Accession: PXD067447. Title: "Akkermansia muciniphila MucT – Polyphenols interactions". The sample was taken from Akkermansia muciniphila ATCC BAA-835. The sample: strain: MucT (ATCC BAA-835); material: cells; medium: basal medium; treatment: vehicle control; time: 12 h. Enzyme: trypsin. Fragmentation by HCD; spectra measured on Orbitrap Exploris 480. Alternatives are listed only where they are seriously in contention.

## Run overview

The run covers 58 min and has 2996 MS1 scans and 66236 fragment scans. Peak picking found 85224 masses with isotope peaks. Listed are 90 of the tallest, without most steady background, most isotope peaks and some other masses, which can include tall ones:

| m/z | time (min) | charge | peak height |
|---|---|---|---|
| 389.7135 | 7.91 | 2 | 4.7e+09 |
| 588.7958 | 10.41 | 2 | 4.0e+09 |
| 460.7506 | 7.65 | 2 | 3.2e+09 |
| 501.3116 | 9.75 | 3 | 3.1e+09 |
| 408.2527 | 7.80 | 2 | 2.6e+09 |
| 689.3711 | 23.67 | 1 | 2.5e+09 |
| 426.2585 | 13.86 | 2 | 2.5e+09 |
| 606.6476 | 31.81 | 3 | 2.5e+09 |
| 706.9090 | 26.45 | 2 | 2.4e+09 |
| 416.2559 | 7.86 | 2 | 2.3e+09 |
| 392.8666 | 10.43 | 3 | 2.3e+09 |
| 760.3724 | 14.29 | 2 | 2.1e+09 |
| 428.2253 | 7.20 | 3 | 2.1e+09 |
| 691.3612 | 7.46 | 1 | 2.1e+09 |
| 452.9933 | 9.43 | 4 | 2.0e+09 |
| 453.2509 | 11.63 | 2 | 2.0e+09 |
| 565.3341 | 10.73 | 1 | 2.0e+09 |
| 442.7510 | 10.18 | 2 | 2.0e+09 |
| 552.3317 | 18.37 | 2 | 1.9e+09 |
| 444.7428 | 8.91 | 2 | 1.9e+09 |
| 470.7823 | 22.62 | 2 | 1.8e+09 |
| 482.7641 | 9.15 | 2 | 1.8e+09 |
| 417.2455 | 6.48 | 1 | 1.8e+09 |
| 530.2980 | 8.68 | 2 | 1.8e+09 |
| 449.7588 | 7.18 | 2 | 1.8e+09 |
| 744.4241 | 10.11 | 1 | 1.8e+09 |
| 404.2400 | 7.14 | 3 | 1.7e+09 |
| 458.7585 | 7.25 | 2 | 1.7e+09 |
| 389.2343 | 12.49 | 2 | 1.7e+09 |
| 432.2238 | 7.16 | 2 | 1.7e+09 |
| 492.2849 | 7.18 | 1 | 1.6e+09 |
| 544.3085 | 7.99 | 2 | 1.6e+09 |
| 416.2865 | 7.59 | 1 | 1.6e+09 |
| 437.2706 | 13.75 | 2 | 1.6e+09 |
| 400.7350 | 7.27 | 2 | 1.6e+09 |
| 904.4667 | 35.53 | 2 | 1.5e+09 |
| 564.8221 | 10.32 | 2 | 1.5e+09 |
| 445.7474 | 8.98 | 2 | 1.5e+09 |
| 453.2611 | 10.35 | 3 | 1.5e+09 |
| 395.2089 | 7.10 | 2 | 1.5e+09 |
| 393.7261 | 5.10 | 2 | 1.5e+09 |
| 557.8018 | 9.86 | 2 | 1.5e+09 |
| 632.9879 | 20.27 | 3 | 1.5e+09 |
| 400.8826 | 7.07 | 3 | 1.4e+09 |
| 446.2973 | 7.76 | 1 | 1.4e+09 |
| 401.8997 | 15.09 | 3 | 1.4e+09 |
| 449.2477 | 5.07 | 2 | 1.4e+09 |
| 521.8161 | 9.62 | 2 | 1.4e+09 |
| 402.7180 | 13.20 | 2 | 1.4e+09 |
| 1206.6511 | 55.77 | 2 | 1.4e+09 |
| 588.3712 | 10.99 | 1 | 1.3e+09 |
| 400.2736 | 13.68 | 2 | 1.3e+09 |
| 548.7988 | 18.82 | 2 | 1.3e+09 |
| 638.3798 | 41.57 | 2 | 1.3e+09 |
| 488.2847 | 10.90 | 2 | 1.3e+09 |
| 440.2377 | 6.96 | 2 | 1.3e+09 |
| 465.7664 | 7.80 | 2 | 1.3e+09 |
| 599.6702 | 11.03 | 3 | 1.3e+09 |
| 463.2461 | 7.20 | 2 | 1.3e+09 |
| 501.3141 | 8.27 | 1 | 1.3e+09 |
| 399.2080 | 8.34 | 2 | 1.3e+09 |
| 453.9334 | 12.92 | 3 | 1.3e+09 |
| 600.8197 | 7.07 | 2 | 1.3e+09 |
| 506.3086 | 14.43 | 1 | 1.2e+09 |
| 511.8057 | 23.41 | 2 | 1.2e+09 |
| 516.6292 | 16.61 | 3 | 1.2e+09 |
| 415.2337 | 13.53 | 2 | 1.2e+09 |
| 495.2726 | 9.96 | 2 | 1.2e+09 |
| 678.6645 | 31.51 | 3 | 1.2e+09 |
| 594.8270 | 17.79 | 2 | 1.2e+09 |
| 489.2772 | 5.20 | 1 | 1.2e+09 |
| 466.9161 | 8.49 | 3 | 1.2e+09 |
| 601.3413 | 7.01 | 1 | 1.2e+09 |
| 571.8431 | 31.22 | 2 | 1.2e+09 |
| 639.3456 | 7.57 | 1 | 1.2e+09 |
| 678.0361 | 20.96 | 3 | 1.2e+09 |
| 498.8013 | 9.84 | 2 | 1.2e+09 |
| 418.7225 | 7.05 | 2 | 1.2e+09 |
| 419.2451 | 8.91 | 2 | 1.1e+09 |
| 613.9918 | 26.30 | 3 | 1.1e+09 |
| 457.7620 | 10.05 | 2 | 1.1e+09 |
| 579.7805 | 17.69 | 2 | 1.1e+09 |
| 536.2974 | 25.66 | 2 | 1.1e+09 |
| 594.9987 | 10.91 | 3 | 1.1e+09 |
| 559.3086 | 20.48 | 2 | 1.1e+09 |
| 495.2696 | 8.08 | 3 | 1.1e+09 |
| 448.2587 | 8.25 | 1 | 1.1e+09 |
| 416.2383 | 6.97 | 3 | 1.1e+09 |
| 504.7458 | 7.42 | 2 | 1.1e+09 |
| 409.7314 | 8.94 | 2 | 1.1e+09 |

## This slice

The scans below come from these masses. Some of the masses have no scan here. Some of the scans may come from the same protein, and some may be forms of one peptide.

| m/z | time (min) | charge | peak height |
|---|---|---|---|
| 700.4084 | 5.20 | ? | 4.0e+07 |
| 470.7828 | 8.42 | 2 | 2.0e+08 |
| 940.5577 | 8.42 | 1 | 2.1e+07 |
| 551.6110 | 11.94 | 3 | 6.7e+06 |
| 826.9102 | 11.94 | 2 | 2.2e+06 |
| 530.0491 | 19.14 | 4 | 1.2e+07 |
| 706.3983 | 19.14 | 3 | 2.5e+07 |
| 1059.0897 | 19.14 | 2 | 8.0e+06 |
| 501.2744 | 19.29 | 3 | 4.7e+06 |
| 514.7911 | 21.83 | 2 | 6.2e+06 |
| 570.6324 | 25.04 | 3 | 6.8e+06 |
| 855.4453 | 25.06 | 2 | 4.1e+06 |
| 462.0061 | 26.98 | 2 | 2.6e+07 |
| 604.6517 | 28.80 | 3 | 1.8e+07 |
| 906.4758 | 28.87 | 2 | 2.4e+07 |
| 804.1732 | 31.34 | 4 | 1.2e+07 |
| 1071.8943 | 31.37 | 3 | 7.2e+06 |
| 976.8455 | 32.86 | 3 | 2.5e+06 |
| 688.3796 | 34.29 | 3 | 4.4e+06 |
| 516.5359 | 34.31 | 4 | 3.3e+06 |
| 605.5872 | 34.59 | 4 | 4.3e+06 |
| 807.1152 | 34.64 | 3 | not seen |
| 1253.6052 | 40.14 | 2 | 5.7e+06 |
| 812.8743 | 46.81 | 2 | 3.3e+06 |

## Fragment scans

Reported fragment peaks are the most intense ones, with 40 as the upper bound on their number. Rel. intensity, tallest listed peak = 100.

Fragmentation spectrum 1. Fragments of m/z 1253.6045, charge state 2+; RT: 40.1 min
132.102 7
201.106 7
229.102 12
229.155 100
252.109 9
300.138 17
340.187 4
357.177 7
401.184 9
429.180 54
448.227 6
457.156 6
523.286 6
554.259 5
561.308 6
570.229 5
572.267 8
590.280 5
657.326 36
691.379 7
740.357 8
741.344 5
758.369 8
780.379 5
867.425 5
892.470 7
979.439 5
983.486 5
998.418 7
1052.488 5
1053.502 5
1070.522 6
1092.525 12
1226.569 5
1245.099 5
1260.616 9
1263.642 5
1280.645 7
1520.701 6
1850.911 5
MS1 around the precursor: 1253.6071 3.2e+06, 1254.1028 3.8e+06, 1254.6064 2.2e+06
Rank 1: STSVNTPAPQSPLPEDDIPMAEPL
Probability correct: 0.90
Competing matches: none found
Peaks accounted for:
132.102: y1
201.106: int(PM-CO)
229.102: int(PM)
229.155: y2
300.138: int(PMA)
340.187: y3-H2O
357.177: b4-H2O
429.180: int(PMAE)
457.156: int(PEDD)
523.286: int(PQSPL)
572.267: b6-H2O
590.280: b6
657.326: y6
740.357: b8-H2O
741.344: b8-NH3
758.369: b8
867.425: y8-H2O
983.486: b10
1052.488: b11-H2O
1053.502: b11-NH3
1070.522: b11
1226.569: y11
1245.099: p-NH3 2+
1263.642: b13-NH3
1280.645: b13

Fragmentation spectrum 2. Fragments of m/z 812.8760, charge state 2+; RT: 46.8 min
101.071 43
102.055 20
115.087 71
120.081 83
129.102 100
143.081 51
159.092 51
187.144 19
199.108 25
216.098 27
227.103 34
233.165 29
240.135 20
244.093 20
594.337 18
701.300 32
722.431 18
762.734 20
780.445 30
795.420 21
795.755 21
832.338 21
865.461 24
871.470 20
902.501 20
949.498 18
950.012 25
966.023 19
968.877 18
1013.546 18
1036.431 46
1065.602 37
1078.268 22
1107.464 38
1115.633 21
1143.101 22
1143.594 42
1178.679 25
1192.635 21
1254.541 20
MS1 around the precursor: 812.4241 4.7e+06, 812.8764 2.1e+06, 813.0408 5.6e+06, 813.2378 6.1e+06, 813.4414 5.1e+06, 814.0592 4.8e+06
Rank 1: LAWFAGFMPCDNPR
Probability correct: 0.90
Competing matches: none found
Peaks accounted for:
120.081: Imm-F
159.092: Imm-W
701.300: y6
832.338: y7
1036.431: y9
1107.464: y10
1254.541: y11

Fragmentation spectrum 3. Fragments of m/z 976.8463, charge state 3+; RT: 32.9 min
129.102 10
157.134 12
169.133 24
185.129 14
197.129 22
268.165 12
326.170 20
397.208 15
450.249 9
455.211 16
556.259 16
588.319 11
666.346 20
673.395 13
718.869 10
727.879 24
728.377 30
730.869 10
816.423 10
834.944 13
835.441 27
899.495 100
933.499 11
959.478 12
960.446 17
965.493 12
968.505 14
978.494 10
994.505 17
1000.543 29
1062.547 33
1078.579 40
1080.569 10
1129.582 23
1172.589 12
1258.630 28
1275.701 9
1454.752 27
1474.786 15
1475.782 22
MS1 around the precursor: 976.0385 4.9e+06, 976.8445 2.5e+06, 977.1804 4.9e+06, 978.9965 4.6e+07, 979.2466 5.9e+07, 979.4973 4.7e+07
Rank 1: AIIDPPKDDIPVAEPVEETPETAAAALR
Probability correct: 0.90
Competing matches: none found
Peaks accounted for:
157.134: a2
169.133: int(PV-CO)
185.129: b2
197.129: int(PV)
268.165: int(PVA)
326.170: int(IDP)
397.208: int(PVAE)
450.249: y9 2+
455.211: int(EPVE)
556.259: int(PVEET)
588.319: b11 2+
666.346: int(PPKDDI)
673.395: y7
718.869: y14-H2O 2+
727.879: y14 2+
728.377: y14 2+ isotope
899.495: y9
965.493: b9
1000.543: y10
1078.579: b10
1129.582: y11
1258.630: y12
1454.752: y14
1474.786: b14
1475.782: b14 isotope

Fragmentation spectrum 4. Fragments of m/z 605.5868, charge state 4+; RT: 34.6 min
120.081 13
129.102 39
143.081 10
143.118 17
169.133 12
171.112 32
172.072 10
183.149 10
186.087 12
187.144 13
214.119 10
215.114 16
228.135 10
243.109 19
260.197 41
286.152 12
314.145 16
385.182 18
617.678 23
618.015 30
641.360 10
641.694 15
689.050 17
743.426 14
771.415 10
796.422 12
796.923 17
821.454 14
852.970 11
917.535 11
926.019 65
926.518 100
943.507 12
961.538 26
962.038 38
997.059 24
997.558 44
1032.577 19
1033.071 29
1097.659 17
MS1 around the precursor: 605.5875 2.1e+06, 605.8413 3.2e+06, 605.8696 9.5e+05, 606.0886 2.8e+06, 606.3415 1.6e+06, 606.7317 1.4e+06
Rank 1: LGGGAAAAPIVKEFFETEKKDIK
Probability correct: 0.90
Competing matches: none found
Peaks accounted for:
120.081: Imm-F
129.102: y1-H2O
143.118: a2
171.112: b2
172.072: int(GGG)
186.087: int(GGA)
214.119: int(AAA)
228.135: b3
243.109: int(GGGA)
260.197: y2
617.678: y15 3+
618.015: y15 3+ isotope
641.360: y16 3+
641.694: y16 3+ isotope
743.426: y6-NH3
771.415: y12 2+
926.019: y15 2+
926.518: y15 2+ isotope
961.538: y16 2+
962.038: y16 2+ isotope
997.059: y17 2+
997.558: y17 2+ isotope
1032.577: y18 2+
1033.071: y18 2+ isotope

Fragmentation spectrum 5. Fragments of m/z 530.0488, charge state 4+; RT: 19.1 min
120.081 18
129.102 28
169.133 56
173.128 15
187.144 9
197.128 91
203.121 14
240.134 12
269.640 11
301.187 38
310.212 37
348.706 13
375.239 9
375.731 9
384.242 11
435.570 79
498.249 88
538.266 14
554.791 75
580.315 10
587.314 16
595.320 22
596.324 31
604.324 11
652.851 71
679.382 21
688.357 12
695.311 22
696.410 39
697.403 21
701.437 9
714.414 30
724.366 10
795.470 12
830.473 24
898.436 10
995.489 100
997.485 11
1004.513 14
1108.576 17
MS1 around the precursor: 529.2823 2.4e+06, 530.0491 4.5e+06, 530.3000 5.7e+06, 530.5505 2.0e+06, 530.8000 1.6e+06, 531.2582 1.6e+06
Rank 1: QKTVVGTVPVLPSSHGTQPGK
Probability correct: 0.90
Competing matches: none found
Peaks accounted for:
120.081: b2-H2O 2+
129.102: y1-H2O
169.133: int(VP-CO)
197.128: int(VP)
240.134: b2-NH3
301.187: y3
310.212: int(PVL)
348.706: b7-H2O 2+
435.570: y13 3+
498.249: y10 2+
554.791: y11 2+
587.314: y6
595.320: y12-H2O 2+
604.324: y12 2+
652.851: y13 2+
696.410: b7-H2O
697.403: b14 2+
714.414: b7
724.366: y7
795.470: b8-H2O
898.436: y9
995.489: y10
1108.576: y11

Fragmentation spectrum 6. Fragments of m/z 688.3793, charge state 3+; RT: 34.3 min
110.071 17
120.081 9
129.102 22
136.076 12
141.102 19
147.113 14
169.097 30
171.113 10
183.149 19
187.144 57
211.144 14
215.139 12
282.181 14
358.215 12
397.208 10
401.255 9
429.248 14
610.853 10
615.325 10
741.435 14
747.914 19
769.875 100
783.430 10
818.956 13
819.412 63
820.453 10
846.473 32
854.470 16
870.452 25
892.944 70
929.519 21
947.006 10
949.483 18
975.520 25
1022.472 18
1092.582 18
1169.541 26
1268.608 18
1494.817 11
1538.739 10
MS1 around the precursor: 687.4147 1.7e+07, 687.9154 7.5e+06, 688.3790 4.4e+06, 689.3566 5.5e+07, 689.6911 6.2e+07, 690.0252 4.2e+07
Compared with scan 4, the neutral mass is about 356.20 Da lighter. Shared peaks include scan 4's b2. Shifted by that mass, divided by the ion's charge: scan 4's y15 2+ to 747.914 (y12 2+ here), y16 2+ to 783.430 (y13 2+ here), y17 2+ to 818.956 (y14 2+ here), y18 2+ to 854.470 (y15 2+ here).
Rank 1: LGGGAAAAPIVKEFFETEKK
Probability correct: 0.90
Competing matches: none found
Peaks accounted for:
120.081: Imm-F
129.102: y1-H2O
147.113: y1
171.113: b2
747.914: y12 2+
783.430: y13 2+
818.956: y14 2+
854.470: y15 2+
947.006: y18 2+
975.520: y19 2+
1494.817: y12
Apparently also in the isolation window: APIFVGGGVVFGPRPCDYSK (3+, m/z 689.36): b2 169.097, b3 282.181, y3 397.208, b4 429.248, y9 1022.472, y10 1169.541, y11 1268.608, y15 1538.739

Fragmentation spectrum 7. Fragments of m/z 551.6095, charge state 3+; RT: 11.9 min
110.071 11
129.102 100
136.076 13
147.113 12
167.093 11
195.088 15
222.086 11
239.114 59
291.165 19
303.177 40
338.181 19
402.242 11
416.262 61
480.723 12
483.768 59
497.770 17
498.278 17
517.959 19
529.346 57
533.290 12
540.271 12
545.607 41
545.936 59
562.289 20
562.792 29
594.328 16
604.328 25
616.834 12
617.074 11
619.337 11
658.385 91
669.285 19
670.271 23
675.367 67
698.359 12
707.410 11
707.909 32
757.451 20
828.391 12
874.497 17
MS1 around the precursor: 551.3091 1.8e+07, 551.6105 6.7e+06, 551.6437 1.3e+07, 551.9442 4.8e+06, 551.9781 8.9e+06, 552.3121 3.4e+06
Rank 1: QEKEGDYKAALESGK
Probability correct: 0.99
Competing matches: none found
Peaks accounted for:
129.102: y1-H2O
136.076: Imm-Y
147.113: y1
291.165: y3
338.181: y7 2+
402.242: y8 2+
480.723: b8-H2O 2+
483.768: y9 2+
533.290: y5
545.607: p-H2O 3+
545.936: p-NH3 3+
604.328: y6
669.285: b6-H2O
670.271: b6-NH3
675.367: y7
698.359: y13 2+
Apparently also in the isolation window: THVKKGDEVEIIAGR (3+, m/z 551.31): b2 239.114, y3 303.177, y4 416.262, y5 529.346, y6 658.385, y7 757.451

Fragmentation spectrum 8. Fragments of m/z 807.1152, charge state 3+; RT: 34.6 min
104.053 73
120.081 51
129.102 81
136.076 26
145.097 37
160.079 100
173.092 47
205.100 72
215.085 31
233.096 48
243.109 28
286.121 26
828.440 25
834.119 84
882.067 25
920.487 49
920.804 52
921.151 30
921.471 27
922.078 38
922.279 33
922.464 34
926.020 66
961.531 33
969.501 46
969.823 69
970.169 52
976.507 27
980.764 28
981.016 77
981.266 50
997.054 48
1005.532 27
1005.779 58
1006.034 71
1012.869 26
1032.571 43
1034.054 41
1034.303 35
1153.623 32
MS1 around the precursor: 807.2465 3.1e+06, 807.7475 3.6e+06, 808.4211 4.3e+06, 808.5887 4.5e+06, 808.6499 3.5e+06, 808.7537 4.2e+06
Same neutral mass as scan 4, at another charge and at about the same time. The peaks in common include scan 4's y15 2+, y16 2+, y17 2+ and y18 2+.
Rank 1: LGGGAAAAPIVKEFFETEKKDIK
Probability correct: 0.60
Competing matches: none found
Peaks accounted for:
120.081: Imm-F
129.102: y1-H2O
926.020: y15 2+
961.531: y16 2+
997.054: y17 2+
1032.571: y18 2+
1153.623: y22 2+

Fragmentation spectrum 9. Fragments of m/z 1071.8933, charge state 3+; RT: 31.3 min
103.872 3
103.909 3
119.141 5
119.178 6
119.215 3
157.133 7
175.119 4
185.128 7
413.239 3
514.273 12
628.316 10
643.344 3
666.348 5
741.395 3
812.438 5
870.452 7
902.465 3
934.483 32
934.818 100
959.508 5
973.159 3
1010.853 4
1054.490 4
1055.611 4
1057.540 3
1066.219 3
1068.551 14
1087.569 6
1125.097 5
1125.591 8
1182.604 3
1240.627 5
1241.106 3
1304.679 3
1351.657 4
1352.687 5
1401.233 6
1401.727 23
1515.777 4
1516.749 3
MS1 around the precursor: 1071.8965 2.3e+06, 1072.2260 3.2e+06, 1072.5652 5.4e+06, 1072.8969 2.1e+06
Rank 1: AIIDPPKDDIPVAEPVEETPETAAAALRER
Probability correct: 0.90
Competing matches: none found
Peaks accounted for:
157.133: a2
175.119: y1
185.128: b2
413.239: b4
643.344: y12 2+
666.348: int(PPKDDI)
870.452: y16 2+
1066.219: p-NH3 3+
1068.551: y20 2+
1125.097: y21 2+
1125.591: y21 2+ isotope
1182.604: y22 2+
1241.106: b24-H2O 2+
1352.687: y25 2+
1401.233: y26 2+

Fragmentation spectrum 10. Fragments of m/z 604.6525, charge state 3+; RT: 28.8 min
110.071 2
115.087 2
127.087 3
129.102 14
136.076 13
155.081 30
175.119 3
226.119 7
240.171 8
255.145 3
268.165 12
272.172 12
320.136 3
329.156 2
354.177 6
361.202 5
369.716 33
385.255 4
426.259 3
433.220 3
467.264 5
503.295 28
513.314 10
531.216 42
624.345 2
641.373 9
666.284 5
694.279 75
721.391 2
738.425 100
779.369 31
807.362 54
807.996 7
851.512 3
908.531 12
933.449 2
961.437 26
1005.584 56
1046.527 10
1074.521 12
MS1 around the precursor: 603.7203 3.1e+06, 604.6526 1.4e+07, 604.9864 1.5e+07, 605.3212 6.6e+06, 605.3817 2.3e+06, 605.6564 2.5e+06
Rank 1: RGDSDYIPGLPQQIPR
Probability correct: 0.99
Competing matches: none found
Peaks accounted for:
127.087: int(PG-CO)
136.076: Imm-Y
155.081: int(PG)
175.119: y1
226.119: int(PQ)
255.145: y2-NH3
268.165: int(IPG)
272.172: y2
329.156: b3
354.177: int(PQQ)
361.202: y6-NH3 2+
369.716: y6 2+
385.255: y3
426.259: y7 2+
467.264: int(LPQQ)
503.295: y9 2+
513.314: y4
531.216: b5
624.345: y5-NH3
641.373: y5
666.284: a6
694.279: b6
738.425: y6
779.369: a7
807.362: b7
851.512: y7
908.531: y8
961.437: b9
1005.584: y9
1046.527: a10
1074.521: b10

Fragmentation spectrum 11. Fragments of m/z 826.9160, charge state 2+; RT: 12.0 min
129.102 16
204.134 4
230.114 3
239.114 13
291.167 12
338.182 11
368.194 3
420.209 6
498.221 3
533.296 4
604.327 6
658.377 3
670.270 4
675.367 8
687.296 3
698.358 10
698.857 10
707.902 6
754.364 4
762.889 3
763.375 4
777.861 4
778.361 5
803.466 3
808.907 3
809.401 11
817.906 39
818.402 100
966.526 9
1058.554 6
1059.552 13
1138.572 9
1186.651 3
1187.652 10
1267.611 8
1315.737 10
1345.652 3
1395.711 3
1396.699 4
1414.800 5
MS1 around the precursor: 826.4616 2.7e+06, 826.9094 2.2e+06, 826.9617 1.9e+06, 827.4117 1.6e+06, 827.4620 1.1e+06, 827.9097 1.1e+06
Same neutral mass as scan 7, at another charge and at about the same time. Shared peaks include scan 7's y3, y5, y6, y7 and y13 2+.
Rank 1: QEKEGDYKAALESGK
Probability correct: 0.90
Competing matches: none found
Peaks accounted for:
129.102: y1-H2O
204.134: y2
230.114: a2
291.167: y3
368.194: b3-H2O
420.209: y4
498.221: b4-NH3
533.296: y5
604.327: y6
670.270: b6-NH3
675.367: y7
687.296: b6
698.358: y13 2+
698.857: y13 2+ isotope
754.364: y14-NH3 2+
762.889: y14 2+
803.466: y8
817.906: p-H2O 2+
818.402: p-NH3 2+
966.526: y9
1138.572: y11
1267.611: y12
1395.711: y13

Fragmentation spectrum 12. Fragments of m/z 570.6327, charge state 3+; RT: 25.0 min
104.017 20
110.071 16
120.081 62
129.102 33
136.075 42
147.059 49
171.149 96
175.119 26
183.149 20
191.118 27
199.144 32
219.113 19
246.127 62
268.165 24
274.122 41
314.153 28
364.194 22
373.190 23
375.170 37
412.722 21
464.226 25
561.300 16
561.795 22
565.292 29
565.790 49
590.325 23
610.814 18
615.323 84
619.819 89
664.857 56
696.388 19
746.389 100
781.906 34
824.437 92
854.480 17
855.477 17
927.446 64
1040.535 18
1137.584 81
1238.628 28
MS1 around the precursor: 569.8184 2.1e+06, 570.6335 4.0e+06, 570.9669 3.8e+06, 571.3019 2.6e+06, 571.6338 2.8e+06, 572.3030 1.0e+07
Rank 1: FAYVVLYEGRAHER
Probability correct: 0.90
Competing matches: none found
Peaks accounted for:
110.071: Imm-H
120.081: Imm-F
136.075: Imm-Y
175.119: y1
191.118: a2
219.113: b2
565.790: y9 2+
615.323: y10 2+
664.857: y11 2+
746.389: y12 2+
781.906: y13 2+

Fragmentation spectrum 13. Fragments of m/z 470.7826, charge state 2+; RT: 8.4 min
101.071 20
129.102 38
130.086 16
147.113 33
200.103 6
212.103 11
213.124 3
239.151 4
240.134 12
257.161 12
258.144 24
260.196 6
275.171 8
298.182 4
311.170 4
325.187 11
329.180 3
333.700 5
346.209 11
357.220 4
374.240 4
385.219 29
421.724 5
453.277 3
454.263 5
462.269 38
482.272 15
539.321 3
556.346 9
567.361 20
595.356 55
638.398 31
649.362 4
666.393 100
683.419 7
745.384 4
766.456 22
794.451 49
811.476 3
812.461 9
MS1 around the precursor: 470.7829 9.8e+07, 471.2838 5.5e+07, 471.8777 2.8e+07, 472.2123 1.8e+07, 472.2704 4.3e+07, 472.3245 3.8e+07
Rank 1: RVEPLAQK
Probability correct: 0.99
Competing matches: none found
Peaks accounted for:
101.071: Imm-Q
129.102: y1-H2O
130.086: y1-NH3
147.113: y1
200.103: int(AQ)
239.151: b2-NH3
257.161: y2-H2O
258.144: y2-NH3
275.171: y2
298.182: b5 2+
325.187: b6-NH3 2+
329.180: y3-NH3
333.700: b6 2+
346.209: y3
385.219: b3
462.269: p-NH3 2+
482.272: b4
539.321: y5-NH3
556.346: y5
567.361: a5
595.356: b5
638.398: a6
649.362: b6-NH3
666.393: b6
766.456: a7
794.451: b7

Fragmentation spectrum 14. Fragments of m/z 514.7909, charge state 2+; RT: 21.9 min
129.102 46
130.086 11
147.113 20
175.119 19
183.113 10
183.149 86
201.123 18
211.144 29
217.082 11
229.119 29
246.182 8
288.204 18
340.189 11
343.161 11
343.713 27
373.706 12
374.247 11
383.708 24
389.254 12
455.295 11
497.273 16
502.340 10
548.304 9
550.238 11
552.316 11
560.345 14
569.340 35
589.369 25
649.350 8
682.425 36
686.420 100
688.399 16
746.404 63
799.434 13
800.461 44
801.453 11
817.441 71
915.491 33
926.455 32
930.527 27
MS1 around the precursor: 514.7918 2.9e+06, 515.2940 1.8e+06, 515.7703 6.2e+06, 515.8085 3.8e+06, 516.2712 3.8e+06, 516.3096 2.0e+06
Rank 1: LDNPSLTIR
Probability correct: 0.99
Competing matches: none found
Peaks accounted for:
175.119: y1
201.123: a2
229.119: b2
288.204: y2
343.161: b3
343.713: y6 2+
389.254: y3
502.340: y4
589.369: y5
686.420: y6
800.461: y7
915.491: y8

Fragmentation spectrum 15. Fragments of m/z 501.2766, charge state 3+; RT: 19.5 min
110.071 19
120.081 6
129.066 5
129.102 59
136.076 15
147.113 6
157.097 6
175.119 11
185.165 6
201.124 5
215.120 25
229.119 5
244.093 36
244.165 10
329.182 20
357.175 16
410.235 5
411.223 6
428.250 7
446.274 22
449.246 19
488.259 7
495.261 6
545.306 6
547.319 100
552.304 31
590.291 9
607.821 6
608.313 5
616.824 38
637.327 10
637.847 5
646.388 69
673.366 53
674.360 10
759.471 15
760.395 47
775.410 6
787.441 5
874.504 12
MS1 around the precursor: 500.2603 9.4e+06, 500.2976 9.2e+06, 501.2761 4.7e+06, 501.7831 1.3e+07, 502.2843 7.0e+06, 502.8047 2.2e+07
Rank 1: GVLEKEC[+71.0371]DRLIR
Probability correct: 0.70
Competing matches: none found
Peaks accounted for:
129.102: a2
157.097: b2
175.119: y1
449.246: y10 3+
488.259: y7 2+
552.304: y8 2+
607.821: b10 2+
608.313: y9-NH3 2+
616.824: y9 2+
673.366: y10 2+

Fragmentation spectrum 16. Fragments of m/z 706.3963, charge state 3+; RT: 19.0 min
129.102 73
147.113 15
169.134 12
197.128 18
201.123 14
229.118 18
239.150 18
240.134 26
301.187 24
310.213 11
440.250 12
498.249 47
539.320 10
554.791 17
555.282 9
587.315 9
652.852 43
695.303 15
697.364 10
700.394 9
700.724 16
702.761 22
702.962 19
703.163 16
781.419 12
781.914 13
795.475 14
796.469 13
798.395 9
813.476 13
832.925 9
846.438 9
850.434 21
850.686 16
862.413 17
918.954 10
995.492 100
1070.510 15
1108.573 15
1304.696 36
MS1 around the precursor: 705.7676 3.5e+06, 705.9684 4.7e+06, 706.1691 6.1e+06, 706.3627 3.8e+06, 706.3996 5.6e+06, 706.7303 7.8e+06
The same neutral mass as scan 5, in a different charge state and at about the same time. The peaks in common include scan 5's y3, y6, y10, y10 2+, y11, y11 2+ and y13 2+.
Rank 1: QKTVVGTVPVLPSSHGTQPGK
Probability correct: 0.90
Competing matches: none found
Peaks accounted for:
129.102: y1-H2O
147.113: y1
169.134: int(VP-CO)
197.128: int(VP)
201.123: int(TV)
239.150: b2-H2O
240.134: b2-NH3
301.187: y3
310.213: int(PVL)
440.250: b4-NH3
498.249: y10 2+
539.320: b5-NH3
554.791: y11 2+
587.315: y6
652.852: y13 2+
700.394: p-H2O 3+
700.724: p-NH3 3+
781.419: y16 2+
781.914: y16 2+ isotope
795.475: b8-H2O
813.476: b8
995.492: y10
1108.573: y11
1304.696: y13

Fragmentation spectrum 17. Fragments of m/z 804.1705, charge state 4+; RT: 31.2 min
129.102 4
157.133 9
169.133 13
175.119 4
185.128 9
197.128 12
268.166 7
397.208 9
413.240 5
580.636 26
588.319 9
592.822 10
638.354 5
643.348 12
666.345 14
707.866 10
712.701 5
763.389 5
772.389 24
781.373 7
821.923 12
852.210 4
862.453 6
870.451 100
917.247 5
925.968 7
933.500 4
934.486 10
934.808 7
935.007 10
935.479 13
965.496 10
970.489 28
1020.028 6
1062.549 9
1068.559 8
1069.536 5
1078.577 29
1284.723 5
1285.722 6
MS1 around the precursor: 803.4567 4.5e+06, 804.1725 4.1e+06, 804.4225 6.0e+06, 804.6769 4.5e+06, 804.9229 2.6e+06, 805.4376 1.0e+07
The same neutral mass as scan 9, at another charge and at about the same time. Shared peaks include that scan's b2, b4, y1, y12 2+, y16 2+ and y20 2+.
Rank 1: AIIDPPKDDIPVAEPVEETPETAAAALRER
Probability correct: 0.90
Competing matches: none found
Peaks accounted for:
157.133: a2
169.133: int(PV-CO)
175.119: y1
185.128: b2
197.128: int(PV)
268.166: int(PVA)
397.208: int(PVAE)
413.240: b4
580.636: y16 3+
588.319: b11 2+
592.822: y11 2+
643.348: y12 2+
666.345: int(PPKDDI)
707.866: y13 2+
712.701: y20 3+
763.389: y14-H2O 2+
772.389: y14 2+
821.923: y15 2+
870.451: y16 2+
925.968: y17-H2O 2+
934.486: y26 3+
965.496: b9
970.489: y18 2+
1020.028: y19 2+
1068.559: y20 2+
1078.577: b10

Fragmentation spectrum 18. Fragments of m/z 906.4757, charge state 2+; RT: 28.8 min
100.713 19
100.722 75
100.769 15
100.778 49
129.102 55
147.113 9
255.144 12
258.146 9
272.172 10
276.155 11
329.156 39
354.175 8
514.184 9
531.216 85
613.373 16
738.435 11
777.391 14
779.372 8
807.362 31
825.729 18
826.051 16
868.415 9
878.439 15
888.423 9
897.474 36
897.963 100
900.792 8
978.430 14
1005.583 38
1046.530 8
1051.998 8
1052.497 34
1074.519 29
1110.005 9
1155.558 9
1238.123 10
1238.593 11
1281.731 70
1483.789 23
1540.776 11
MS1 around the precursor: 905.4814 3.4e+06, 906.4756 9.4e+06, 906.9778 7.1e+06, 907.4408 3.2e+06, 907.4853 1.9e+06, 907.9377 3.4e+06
Same neutral mass as scan 10, at another charge and at about the same time. Shared peaks include that scan's b3, b5, b7, b10, y2 and y9.
Rank 1: RGDSDYIPGLPQQIPR
Probability correct: 0.90
Competing matches: none found
Peaks accounted for:
255.144: y2-NH3
272.172: y2
329.156: b3
354.175: int(PQQ)
514.184: b5-NH3
531.216: b5
779.372: a7
807.362: b7
897.474: p-H2O 2+
897.963: p-NH3 2+
1005.583: y9
1046.530: a10
1074.519: b10
1281.731: y11
1483.789: y13
1540.776: b14

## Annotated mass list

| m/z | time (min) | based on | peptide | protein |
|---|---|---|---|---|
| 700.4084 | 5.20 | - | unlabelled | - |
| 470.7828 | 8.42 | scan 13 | RVEPLAQK | DUF4398 domain-containing protein (B2UNK2) |
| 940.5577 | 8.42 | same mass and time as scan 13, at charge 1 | RVEPLAQK | DUF4398 domain-containing protein (B2UNK2) |
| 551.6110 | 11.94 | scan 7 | QEKEGDYKAALESGK | DUF4398 domain-containing protein (B2UNK2) |
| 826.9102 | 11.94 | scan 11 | QEKEGDYKAALESGK | DUF4398 domain-containing protein (B2UNK2) |
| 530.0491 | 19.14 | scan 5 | QKTVVGTVPVLPSSHGTQPGK | DUF4398 domain-containing protein (B2UNK2) |
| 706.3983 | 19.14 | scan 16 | QKTVVGTVPVLPSSHGTQPGK | DUF4398 domain-containing protein (B2UNK2) |
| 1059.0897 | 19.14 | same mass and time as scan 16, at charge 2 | QKTVVGTVPVLPSSHGTQPGK | DUF4398 domain-containing protein (B2UNK2) |
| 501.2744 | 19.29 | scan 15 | GVLEKEC[+71.0371]DRLIR (uncertain) | Riboflavin biosynthesis protein RibD (B2UQB1), if the peptide is right |
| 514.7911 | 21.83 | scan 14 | LDNPSLTIR | Riboflavin biosynthesis protein RibD (B2UQB1) |
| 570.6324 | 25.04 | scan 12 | FAYVVLYEGRAHER | Peptidoglycan glycosyltransferase (B2UNY2) |
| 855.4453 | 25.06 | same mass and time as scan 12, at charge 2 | FAYVVLYEGRAHER | Peptidoglycan glycosyltransferase (B2UNY2) |
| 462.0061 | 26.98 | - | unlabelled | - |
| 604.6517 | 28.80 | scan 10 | RGDSDYIPGLPQQIPR | Peptidoglycan glycosyltransferase (B2UNY2) |
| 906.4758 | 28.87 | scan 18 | RGDSDYIPGLPQQIPR | Peptidoglycan glycosyltransferase (B2UNY2) |
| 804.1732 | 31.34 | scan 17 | AIIDPPKDDIPVAEPVEETPETAAAALRER | Peptidoglycan glycosyltransferase (B2UNY2) |
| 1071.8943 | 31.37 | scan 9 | AIIDPPKDDIPVAEPVEETPETAAAALRER | Peptidoglycan glycosyltransferase (B2UNY2) |
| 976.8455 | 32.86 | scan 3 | AIIDPPKDDIPVAEPVEETPETAAAALR | Peptidoglycan glycosyltransferase (B2UNY2) |
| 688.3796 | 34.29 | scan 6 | LGGGAAAAPIVKEFFETEKK | Peptidoglycan glycosyltransferase (B2UNY2) |
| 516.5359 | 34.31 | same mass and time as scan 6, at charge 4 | LGGGAAAAPIVKEFFETEKK | Peptidoglycan glycosyltransferase (B2UNY2) |
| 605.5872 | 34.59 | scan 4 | LGGGAAAAPIVKEFFETEKKDIK | Peptidoglycan glycosyltransferase (B2UNY2) |
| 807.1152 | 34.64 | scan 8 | LGGGAAAAPIVKEFFETEKKDIK (uncertain) | Peptidoglycan glycosyltransferase (B2UNY2), if the peptide is right |
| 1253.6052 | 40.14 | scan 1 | STSVNTPAPQSPLPEDDIPMAEPL | Peptidoglycan glycosyltransferase (B2UNY2) |
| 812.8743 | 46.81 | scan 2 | LAWFAGFMPCDNPR | Peptidoglycan glycosyltransferase (B2UNY2) |

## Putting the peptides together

- Scans 1, 2, 3, 4, 6, 9, 10, 12, 17 and 18: 8 peptides of Peptidoglycan glycosyltransferase (Amuc_0514, B2UNY2). These scans cover residues 626-706, 779-794 and 799-822 of its 822 residues. Scan 8 may belong here too.
- Scans 5, 7, 11, 13 and 16: 3 peptides of DUF4398 domain-containing protein (Amuc_1904, B2UNK2). These scans cover residues 41-55, 89-96 and 127-147 of its 196 residues.